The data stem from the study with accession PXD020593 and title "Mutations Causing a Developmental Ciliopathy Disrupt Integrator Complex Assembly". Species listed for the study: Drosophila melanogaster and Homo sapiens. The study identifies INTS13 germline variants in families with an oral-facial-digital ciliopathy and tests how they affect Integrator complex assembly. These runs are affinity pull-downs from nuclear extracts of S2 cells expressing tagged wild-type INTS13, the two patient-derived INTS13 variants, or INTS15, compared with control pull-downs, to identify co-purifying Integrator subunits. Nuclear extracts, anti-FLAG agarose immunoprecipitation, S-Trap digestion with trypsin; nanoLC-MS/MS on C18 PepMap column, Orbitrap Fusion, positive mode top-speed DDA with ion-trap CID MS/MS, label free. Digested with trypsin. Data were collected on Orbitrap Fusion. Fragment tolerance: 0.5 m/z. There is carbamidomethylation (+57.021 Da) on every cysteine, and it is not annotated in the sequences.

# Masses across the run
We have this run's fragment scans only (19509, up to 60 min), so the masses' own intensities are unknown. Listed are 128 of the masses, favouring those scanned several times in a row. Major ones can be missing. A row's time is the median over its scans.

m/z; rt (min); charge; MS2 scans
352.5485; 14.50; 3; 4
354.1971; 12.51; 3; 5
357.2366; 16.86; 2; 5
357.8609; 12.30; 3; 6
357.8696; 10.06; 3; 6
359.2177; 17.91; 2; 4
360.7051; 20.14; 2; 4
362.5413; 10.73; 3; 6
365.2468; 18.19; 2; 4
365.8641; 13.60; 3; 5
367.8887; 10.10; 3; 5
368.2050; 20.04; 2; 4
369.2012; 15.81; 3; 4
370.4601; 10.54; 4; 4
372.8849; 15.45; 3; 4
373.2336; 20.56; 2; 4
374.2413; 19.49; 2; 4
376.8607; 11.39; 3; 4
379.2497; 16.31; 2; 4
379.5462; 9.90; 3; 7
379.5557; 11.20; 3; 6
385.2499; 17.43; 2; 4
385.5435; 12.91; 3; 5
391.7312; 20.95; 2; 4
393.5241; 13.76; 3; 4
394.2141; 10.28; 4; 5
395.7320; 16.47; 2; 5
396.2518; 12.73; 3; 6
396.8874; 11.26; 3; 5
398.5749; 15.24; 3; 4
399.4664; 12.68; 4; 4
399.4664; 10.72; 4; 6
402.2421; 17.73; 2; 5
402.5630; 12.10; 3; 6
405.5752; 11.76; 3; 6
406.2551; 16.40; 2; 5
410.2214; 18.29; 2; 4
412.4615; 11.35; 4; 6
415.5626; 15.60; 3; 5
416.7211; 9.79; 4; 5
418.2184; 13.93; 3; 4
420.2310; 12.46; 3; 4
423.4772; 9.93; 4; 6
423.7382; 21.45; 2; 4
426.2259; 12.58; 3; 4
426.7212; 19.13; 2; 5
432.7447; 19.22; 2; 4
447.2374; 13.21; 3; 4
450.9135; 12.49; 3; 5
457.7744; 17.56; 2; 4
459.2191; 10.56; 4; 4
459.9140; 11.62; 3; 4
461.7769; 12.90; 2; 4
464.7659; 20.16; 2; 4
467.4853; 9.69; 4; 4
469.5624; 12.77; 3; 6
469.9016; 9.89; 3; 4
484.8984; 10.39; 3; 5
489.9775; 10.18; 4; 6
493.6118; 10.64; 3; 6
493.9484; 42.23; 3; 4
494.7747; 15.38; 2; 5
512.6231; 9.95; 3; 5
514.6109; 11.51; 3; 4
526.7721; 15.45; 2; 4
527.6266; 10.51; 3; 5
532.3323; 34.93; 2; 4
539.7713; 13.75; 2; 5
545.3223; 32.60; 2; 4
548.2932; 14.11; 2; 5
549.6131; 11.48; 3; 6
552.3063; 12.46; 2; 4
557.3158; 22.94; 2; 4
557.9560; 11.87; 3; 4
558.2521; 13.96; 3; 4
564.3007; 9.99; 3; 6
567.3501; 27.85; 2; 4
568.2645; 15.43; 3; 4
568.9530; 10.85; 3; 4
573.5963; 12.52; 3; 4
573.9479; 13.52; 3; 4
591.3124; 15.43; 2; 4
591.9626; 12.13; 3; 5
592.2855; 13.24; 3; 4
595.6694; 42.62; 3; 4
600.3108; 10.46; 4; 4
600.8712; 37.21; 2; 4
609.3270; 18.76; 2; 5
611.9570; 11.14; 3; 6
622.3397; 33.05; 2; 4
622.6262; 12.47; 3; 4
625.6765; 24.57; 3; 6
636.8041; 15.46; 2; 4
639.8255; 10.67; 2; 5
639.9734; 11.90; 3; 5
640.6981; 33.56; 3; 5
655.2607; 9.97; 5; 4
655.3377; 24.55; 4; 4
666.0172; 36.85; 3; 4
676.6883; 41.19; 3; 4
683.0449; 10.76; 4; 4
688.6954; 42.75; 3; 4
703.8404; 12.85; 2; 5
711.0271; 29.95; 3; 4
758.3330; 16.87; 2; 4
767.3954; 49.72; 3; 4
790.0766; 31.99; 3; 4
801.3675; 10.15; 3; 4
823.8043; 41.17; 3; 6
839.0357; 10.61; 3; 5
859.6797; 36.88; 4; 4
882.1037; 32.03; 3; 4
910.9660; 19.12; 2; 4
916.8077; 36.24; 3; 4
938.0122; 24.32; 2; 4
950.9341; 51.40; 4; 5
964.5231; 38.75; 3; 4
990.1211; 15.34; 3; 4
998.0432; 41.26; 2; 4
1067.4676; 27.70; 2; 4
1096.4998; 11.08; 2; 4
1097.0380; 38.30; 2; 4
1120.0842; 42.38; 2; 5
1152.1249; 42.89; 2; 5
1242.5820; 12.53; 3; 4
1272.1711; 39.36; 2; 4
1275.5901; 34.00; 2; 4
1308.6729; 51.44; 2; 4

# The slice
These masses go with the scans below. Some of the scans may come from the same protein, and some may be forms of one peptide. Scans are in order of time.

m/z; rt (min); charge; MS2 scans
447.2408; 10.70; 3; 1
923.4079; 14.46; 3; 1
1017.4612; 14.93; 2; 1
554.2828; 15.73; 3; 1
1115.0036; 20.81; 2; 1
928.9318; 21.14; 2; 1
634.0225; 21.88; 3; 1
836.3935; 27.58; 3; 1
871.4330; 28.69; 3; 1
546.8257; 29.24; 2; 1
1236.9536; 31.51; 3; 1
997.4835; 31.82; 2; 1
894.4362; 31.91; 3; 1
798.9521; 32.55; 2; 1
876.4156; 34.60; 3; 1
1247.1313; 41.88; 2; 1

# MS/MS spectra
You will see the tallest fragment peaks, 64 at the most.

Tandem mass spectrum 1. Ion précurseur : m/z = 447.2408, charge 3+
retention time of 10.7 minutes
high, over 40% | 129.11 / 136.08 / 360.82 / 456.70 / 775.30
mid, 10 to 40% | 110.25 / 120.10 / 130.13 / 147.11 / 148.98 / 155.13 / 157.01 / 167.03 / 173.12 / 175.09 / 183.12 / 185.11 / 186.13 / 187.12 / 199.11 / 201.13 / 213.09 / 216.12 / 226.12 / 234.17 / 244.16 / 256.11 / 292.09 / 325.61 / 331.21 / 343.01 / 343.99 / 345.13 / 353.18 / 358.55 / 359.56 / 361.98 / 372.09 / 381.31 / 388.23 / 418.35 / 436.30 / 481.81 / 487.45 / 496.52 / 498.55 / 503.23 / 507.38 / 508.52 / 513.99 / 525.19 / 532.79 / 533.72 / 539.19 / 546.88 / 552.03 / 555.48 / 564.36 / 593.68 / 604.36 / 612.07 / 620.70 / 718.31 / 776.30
Matches:
1. VLTNHGNTTNLR (confidence 99%)
Fragment annotation: 110.25: imm H, 175.09: y1, 185.11: a2, 213.09: b2, 343.01: y9^3, 388.23: y7^2, 456.70: y8^2, 503.23: y4, 513.99: y9^2, 564.36: y10^2, 604.36: y5, 718.31: y6, 775.30: y7, 776.30: y7 isotope

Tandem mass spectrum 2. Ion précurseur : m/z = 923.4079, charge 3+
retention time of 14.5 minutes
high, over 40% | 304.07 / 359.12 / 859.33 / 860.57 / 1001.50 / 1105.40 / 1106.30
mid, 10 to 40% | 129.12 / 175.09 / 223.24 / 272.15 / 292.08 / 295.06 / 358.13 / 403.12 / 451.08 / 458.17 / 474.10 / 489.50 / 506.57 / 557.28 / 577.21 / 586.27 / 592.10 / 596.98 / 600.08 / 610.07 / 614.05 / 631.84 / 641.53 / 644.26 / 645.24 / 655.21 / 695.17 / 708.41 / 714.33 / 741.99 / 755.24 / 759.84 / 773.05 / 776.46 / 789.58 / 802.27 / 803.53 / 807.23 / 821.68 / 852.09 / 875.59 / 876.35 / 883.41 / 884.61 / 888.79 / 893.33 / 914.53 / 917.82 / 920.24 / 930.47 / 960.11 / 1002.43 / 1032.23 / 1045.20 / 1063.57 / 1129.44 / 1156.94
Matches:
1. SSAASSCESNNSNAGAGSGAAAGSASVVSPR (confidence 90%)
Fragment annotation: 175.09: y1, 272.15: y2, 358.13: y7^2, 359.12: y3, 458.17: y4, 557.28: y5, 644.26: y6, 645.24: y6 isotope, 802.27: y8, 859.33: y9, 884.61: b20^2, 930.47: y10, 1001.50: y11, 1002.43: y11 isotope, 1129.44: y13

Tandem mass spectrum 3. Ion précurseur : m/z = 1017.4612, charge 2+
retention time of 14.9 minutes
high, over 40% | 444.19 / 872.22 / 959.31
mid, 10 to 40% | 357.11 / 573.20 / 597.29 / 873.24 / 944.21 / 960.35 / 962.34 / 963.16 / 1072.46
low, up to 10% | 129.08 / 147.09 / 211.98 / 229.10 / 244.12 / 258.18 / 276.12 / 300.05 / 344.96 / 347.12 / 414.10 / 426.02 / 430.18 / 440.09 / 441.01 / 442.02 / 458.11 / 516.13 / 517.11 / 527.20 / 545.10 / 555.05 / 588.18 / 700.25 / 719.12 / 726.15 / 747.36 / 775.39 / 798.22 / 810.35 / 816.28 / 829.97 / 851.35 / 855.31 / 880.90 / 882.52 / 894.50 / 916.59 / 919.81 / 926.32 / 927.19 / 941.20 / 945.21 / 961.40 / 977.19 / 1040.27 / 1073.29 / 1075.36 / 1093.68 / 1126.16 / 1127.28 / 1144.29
Matches:
1. LDQTSSDSQISPSDEPAEK (confidence 99%)
Fragment annotation: 129.08: y1-H2O, 147.09: y1, 229.10: b2, 258.18: y2-H2O, 276.12: y2, 347.12: y3, 357.11: b3, 430.18: a4, 440.09: b4-H2O, 444.19: y4, 458.11: b4, 527.20: b5-H2O, 545.10: b5, 573.20: y5, 747.36: b7, 775.39: y7, 816.28: b8-H2O, 855.31: y8-NH3, 872.22: y8, 873.24: y8 isotope, 894.50: y17-H2O^2, 944.21: b9-H2O, 945.21: b9-H2O isotope, 959.31: y9, 960.35: y9 isotope, 962.34: b9, 1072.46: y10, 1073.29: y10 isotope, 1075.36: b10

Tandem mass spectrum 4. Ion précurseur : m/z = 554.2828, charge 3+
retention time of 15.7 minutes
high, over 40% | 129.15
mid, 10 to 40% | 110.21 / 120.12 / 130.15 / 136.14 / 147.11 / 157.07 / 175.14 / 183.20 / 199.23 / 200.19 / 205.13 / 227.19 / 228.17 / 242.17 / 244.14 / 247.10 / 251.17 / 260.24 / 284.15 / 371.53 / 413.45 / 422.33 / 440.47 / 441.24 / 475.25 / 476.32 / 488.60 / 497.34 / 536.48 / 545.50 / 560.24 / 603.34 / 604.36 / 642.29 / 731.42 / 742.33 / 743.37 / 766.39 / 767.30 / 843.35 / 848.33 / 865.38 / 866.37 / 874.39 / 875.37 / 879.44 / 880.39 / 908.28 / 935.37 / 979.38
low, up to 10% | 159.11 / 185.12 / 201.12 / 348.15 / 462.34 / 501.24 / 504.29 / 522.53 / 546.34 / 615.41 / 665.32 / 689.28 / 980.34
Matches:
1. KAPLSTQDMEYLHK (confidence 99%)
Fragment annotation: 110.21: imm H, 129.15: y1-H2O, 136.14: imm Y, 147.11: y1, 284.15: y2, 497.34: b5, 560.24: y4, 689.28: y5, 731.42: y12^2, 935.37: y7

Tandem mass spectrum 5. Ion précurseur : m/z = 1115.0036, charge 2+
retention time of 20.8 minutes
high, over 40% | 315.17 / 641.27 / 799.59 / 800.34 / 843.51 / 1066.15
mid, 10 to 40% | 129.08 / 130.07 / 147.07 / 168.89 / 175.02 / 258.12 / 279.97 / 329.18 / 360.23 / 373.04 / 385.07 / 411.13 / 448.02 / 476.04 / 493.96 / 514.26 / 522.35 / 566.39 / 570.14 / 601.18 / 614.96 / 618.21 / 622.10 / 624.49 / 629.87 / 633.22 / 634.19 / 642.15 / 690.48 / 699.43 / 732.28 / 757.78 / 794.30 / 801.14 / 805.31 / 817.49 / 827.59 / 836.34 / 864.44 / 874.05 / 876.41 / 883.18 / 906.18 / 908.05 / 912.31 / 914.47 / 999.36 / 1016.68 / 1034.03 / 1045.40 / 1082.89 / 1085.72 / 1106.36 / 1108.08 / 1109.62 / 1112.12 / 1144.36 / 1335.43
Matches:
1. MCSDLSTVNESVSSVGSSSPAK (confidence 90%)
Fragment annotation: 129.08: y1-H2O, 130.07: y1-NH3, 147.07: y1, 315.17: y3, 385.07: y4-NH3, 476.04: b4-H2O, 493.96: b4, 633.22: y7, 732.28: y8, 876.41: b8-H2O, 906.18: y10, 1335.43: y14

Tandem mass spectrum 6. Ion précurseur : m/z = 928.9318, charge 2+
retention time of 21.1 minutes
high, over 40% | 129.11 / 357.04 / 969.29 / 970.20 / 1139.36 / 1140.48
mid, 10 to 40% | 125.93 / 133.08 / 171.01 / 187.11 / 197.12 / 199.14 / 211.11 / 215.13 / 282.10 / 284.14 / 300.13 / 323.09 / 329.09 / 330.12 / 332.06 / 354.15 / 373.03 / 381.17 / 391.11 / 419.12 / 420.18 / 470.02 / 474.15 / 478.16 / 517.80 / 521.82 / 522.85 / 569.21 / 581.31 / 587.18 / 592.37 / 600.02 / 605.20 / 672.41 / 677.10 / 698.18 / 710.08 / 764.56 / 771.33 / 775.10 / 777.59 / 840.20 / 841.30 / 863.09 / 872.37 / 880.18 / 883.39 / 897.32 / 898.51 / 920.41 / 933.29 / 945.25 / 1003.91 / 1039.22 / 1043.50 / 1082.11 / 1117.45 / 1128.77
Matches:
1. ITCETLGIEYEESNAK (confidence 99%)
Fragment annotation: 187.11: a2, 215.13: b2, 332.06: y3, 357.04: b3-H2O, 419.12: y4, 587.18: b5-H2O, 605.20: b5, 677.10: y6, 775.10: b7, 840.20: y7, 872.37: y15^2, 969.29: y8, 1139.36: y10, 1140.48: y10 isotope

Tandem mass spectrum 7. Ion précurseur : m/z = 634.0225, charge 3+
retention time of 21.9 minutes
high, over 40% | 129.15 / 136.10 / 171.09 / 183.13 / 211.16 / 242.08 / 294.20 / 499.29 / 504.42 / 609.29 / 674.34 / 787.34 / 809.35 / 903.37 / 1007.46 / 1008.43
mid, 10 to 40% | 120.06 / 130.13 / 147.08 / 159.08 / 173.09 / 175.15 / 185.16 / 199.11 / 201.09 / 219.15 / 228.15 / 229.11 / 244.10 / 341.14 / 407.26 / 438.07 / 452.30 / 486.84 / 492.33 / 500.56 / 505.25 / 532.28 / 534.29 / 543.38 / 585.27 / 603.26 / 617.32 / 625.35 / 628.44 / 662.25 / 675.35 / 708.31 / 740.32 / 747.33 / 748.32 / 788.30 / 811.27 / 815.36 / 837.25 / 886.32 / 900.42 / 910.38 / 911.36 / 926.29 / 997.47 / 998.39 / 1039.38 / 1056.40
Matches:
1. QIKPSEGYPLIAAGNLTK (confidence 99%)
Fragment annotation: 136.10: imm Y, 147.08: y1, 242.08: b2, 452.30: b8^2, 499.29: y10^2, 500.56: b9^2, 532.28: y5, 585.27: y6-H2O, 603.26: y6, 609.29: y12^2, 674.34: y7, 675.35: y7 isotope, 708.31: y14-H2O^2, 740.32: b7, 787.34: y8, 788.30: y8 isotope, 886.32: b8-NH3 or y17^2, 900.42: y9, 903.37: b8, 997.47: y10

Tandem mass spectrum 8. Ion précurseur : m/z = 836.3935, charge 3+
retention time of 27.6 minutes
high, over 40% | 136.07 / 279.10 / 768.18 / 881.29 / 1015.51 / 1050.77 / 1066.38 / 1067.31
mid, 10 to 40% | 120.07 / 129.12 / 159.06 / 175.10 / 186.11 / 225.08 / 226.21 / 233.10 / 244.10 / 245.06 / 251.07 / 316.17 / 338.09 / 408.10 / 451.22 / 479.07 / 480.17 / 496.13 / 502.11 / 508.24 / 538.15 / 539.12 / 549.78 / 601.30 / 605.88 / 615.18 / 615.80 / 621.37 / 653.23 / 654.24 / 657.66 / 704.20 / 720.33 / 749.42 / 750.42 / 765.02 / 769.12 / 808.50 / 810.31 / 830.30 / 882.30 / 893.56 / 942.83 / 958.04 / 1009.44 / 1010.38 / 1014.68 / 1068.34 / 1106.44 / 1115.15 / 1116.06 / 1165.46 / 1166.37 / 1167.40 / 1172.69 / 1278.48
Matches:
1. YDEANEGISHIIVGQLDDAEYR (confidence 99%)
Fragment annotation: 136.07: imm Y, 175.10: y1, 251.07: a2, 279.10: b2, 338.09: y2, 408.10: b3, 479.07: b4, 538.15: y4, 539.12: y4 isotope, 615.18: b11^2, 653.23: y5, 654.24: y5 isotope, 704.20: b6-H2O, 765.02: y13^2, 768.18: y6, 769.12: y6 isotope, 808.50: y14^2, 830.30: parent-H2O^3, 881.29: y7, 882.30: y7 isotope, 893.56: y16^2, 958.04: y17^2, 1009.44: y8, 1050.77: y19^2, 1066.38: y9, 1067.31: y9 isotope, 1115.15: y20^2, 1165.46: y10, 1166.37: y10 isotope, 1172.69: y21^2, 1278.48: y11

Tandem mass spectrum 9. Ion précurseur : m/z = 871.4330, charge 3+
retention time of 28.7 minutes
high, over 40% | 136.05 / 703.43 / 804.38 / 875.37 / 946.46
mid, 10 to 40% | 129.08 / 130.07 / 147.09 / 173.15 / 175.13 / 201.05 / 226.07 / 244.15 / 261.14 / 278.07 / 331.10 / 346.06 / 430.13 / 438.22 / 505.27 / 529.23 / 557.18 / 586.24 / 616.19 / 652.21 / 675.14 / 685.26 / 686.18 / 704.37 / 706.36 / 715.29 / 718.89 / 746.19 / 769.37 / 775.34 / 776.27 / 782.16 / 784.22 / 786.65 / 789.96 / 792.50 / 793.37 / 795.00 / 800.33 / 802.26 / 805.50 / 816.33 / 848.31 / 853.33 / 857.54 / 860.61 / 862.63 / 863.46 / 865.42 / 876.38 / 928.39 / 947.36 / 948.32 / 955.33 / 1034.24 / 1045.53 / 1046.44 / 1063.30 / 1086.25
Matches:
1. YNINFGGVGEGESNEVAATSSVVAIK (confidence 99%)
Fragment annotation: 129.08: y1-H2O, 136.05: imm Y, 147.09: y1, 278.07: b2, 331.10: y3, 430.13: y4, 438.22: y9^2, 505.27: b4, 529.23: y5, 616.19: y6, 652.21: b5, 685.26: y7-H2O, 703.43: y7, 704.37: y7 isotope, 784.22: b15^2, 804.38: y8, 805.50: y8 isotope, 848.31: b8-NH3, 875.37: y9, 876.38: y9 isotope, 928.39: y10-H2O, 946.46: y10, 947.36: y10 isotope, 955.33: b19^2, 1045.53: y11, 1046.44: y11 isotope

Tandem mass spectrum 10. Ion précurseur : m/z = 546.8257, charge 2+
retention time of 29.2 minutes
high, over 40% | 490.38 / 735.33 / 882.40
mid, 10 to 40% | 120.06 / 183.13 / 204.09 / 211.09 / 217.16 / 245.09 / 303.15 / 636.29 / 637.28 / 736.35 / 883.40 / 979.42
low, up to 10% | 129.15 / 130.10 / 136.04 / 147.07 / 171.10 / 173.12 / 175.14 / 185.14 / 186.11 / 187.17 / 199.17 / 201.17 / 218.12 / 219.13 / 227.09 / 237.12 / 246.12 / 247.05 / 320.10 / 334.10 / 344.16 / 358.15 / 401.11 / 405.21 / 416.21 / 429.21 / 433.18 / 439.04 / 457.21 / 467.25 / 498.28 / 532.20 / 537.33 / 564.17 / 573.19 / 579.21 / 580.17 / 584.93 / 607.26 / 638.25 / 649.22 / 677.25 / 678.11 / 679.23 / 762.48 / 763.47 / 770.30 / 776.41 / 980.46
Matches:
1. LPFVGYLVGK (confidence 99%)
Fragment annotation: 120.06: imm F, 136.04: imm Y, 147.07: y1, 183.13: a2, 186.11: y2-H2O, 204.09: y2, 211.09: b2, 303.15: y3, 358.15: b3, 416.21: y4, 429.21: a4, 457.21: b4, 490.38: y9^2, 579.21: y5, 636.29: y6, 637.28: y6 isotope, 677.25: b6, 678.11: b6 isotope, 735.33: y7, 736.35: y7 isotope, 882.40: y8, 883.40: y8 isotope, 979.42: y9, 980.46: y9 isotope

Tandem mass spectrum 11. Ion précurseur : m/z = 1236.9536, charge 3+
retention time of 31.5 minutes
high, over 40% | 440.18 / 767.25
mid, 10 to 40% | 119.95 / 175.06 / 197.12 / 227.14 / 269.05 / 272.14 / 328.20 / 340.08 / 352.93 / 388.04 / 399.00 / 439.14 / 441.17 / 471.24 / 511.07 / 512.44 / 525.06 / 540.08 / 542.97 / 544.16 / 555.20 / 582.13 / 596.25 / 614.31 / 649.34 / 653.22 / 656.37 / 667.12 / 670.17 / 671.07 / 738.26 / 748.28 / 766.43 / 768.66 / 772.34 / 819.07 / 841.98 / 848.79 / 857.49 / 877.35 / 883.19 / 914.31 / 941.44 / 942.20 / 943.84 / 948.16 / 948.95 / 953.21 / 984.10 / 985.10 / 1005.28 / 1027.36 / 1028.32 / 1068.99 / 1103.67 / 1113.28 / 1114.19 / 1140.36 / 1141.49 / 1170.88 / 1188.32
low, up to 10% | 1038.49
Matches: no confident match

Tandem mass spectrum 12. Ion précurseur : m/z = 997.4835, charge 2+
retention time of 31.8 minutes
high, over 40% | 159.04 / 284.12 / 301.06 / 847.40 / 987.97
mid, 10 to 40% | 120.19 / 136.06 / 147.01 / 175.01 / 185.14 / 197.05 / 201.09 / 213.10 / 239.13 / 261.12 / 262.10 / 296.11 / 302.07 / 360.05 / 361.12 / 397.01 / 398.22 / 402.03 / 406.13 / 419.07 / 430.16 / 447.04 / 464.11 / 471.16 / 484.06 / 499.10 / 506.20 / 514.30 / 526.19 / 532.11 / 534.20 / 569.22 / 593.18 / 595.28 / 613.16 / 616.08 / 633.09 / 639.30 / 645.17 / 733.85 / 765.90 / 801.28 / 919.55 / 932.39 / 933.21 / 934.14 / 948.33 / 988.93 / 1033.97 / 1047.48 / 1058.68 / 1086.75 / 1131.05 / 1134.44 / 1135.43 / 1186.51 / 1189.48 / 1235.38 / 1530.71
Matches:
1. WNYPVVTSDWLVQCAR (confidence 99%)
Fragment annotation: 136.06: imm Y, 175.01: y1, 284.12: b2-NH3, 301.06: b2, 406.13: y3, 447.04: b3-NH3, 464.11: b3, 534.20: y4, 765.90: y13^2, 847.40: y14^2, 932.39: y7, 1047.48: y8, 1134.44: y9, 1235.38: y10, 1530.71: y13

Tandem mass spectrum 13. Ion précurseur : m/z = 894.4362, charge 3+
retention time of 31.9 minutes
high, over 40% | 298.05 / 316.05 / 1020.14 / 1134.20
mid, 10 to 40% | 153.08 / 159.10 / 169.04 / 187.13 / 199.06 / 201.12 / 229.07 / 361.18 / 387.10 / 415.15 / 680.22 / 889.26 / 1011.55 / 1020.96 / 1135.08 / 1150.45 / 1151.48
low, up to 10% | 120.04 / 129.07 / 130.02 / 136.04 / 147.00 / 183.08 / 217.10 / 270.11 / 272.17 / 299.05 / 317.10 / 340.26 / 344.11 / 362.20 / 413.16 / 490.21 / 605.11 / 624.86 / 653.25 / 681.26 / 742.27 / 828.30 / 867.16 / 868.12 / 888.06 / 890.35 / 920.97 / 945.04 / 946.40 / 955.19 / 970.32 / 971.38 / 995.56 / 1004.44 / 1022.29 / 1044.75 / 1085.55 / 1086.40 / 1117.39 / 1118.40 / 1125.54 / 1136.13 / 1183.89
Matches:
1. VSEVPMPTYNEHFPWTLYETLK (confidence 99%)
Fragment annotation: 120.04: imm F, 129.07: y1-H2O, 136.04: imm Y, 147.00: y1, 159.10: imm W, 169.04: b2-H2O, 187.13: b2, 298.05: b3-H2O, 316.05: b3, 344.11: y3-NH3, 361.18: y3, 387.10: a4, 415.15: b4, 490.21: y4, 653.25: y5, 680.22: y16^3, 867.16: y7, 868.12: y7 isotope, 920.97: y14^2, 971.38: y15^2, 1004.44: b9, 1020.14: y16^2, 1085.55: y17^2, 1118.40: b10, 1125.54: y18-NH3^2 or y18-H2O^2, 1134.20: y18^2, 1150.45: y9, 1151.48: y9 isotope

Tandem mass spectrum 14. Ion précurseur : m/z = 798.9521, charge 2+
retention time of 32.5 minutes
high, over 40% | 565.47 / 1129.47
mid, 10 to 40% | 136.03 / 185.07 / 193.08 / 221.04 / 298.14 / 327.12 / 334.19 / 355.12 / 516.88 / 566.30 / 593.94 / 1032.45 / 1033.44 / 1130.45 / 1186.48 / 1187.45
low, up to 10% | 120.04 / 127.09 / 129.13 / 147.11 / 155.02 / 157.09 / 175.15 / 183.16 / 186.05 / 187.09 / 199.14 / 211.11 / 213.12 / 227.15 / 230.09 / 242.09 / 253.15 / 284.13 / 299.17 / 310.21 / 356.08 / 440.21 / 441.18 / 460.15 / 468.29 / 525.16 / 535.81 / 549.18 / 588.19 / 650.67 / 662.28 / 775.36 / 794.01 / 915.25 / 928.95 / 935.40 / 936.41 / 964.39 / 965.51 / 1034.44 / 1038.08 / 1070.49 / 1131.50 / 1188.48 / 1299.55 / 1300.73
Matches:
1. ALILGPPCLITCLR (confidence 99%)
Fragment annotation: 175.15: y1, 185.07: b2, 298.14: b3, 440.21: a5, 516.88: y8^2, 549.18: y4, 565.47: y9^2 or b6, 593.94: y10^2, 662.28: y5, 775.36: y6, 1032.45: y8, 1033.44: y8 isotope, 1129.47: y9, 1130.45: y9 isotope, 1186.48: y10, 1299.55: y11

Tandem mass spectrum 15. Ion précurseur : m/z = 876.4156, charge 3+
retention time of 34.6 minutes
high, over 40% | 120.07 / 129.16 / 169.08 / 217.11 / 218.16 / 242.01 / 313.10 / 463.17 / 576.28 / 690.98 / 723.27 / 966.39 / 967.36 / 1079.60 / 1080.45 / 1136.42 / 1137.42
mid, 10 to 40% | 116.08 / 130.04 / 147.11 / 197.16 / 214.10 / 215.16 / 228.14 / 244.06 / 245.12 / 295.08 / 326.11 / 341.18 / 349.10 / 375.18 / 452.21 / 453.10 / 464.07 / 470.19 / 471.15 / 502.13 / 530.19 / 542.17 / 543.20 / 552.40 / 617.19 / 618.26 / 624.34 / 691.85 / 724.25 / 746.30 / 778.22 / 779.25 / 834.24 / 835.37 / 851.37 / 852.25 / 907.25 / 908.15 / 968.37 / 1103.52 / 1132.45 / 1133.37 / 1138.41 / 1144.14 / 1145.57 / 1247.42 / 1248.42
Matches:
1. SGPVEFEKEEDPFGLDQFLNMAK (confidence 99%)
Fragment annotation: 120.07: imm F, 147.11: y1, 214.10: a3, 218.16: y2, 242.01: b3, 341.18: b4, 349.10: y3, 452.21: b5-H2O, 463.17: y4, 470.19: b5, 502.13: b9^2, 576.28: y5, 617.19: b6, 624.34: b11^2, 690.98: y12^2, 723.27: y6, 724.25: y6 isotope, 746.30: b7 or b13^2, 851.37: y7, 966.39: y8, 967.36: y8 isotope, 1079.60: y18^2 or y9, 1132.45: b10, 1136.42: y10, 1144.14: y19^2, 1247.42: b11, 1248.42: b11 isotope

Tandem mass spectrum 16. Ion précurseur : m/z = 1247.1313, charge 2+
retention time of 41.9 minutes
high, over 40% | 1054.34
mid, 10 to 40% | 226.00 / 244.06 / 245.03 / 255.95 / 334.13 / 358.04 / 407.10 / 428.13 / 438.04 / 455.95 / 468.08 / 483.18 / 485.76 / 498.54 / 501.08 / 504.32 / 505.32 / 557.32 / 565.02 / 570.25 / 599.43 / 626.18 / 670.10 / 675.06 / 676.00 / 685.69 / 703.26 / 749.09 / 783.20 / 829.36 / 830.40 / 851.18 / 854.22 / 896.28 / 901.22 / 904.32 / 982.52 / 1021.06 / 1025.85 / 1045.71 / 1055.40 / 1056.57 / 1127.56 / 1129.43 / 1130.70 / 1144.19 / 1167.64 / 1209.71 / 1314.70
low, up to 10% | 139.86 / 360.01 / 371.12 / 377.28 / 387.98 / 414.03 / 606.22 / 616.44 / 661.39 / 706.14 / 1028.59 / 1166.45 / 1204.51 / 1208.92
Matches:
1. EGSNISDTFDIFLPQPDLPFLK (confidence 90%)
Fragment annotation: 255.95: b3-H2O, 360.01: a4, 371.12: b4-NH3, 387.98: b4, 407.10: y3, 483.18: b5-H2O, 501.08: b5, 504.32: y4, 505.32: y4 isotope, 570.25: b6-H2O, 675.06: a7, 703.26: b7, 829.36: y7, 830.40: y7 isotope, 1054.34: y9, 1055.40: y9 isotope, 1167.64: y10, 1314.70: y11

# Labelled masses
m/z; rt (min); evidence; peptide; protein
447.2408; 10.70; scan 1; VLTNHGNTTNLR; Dref
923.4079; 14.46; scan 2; SSAASSCESNNSNAGAGSGAAAGSASVVSPR; pigs
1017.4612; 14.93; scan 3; LDQTSSDSQISPSDEPAEK; pigs
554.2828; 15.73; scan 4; KAPLSTQDMEYLHK; mus101-RA
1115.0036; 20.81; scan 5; MCSDLSTVNESVSSVGSSSPAK; mus101-RA
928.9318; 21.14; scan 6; ITCETLGIEYEESNAK; mus101-RA
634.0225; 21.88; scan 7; QIKPSEGYPLIAAGNLTK; mus101-RA
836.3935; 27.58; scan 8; YDEANEGISHIIVGQLDDAEYR; mus101-RA
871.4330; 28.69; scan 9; YNINFGGVGEGESNEVAATSSVVAIK; Dref
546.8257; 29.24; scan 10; LPFVGYLVGK; mus101-RA
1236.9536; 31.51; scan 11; no label; -
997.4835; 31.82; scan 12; WNYPVVTSDWLVQCAR; mus101-RA
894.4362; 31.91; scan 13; VSEVPMPTYNEHFPWTLYETLK; Dref
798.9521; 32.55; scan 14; ALILGPPCLITCLR; mus101-RA
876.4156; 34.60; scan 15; SGPVEFEKEEDPFGLDQFLNMAK; Bx42
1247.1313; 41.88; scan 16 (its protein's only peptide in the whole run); EGSNISDTFDIFLPQPDLPFLK; msl-2 (rests on one peptide)

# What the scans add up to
- Scans 1, 9 and 13: 3 peptides of LD24482p (Dref, Q86NK7, Drosophila melanogaster). These scans cover residues 65-76, 422-443 and 563-588 of its 709 residues.
- Scans 2 and 3: 2 peptides of GAS2-like protein pickled eggs (pigs, Q9W3Y4, Drosophila melanogaster). These scans cover residues 578-596 and 928-958 of its 977 residues.
- Scans 4, 5, 6, 7, 8, 10, 12 and 14: 8 peptides of FI23710p1 (mus101-RA, A0A0C5KMR8, Drosophila melanogaster). These scans cover residues 74-91, 113-126, 366-387, 449-470, 786-801, 806-815, 1021-1036 and 1404-1417 of its 1446 residues.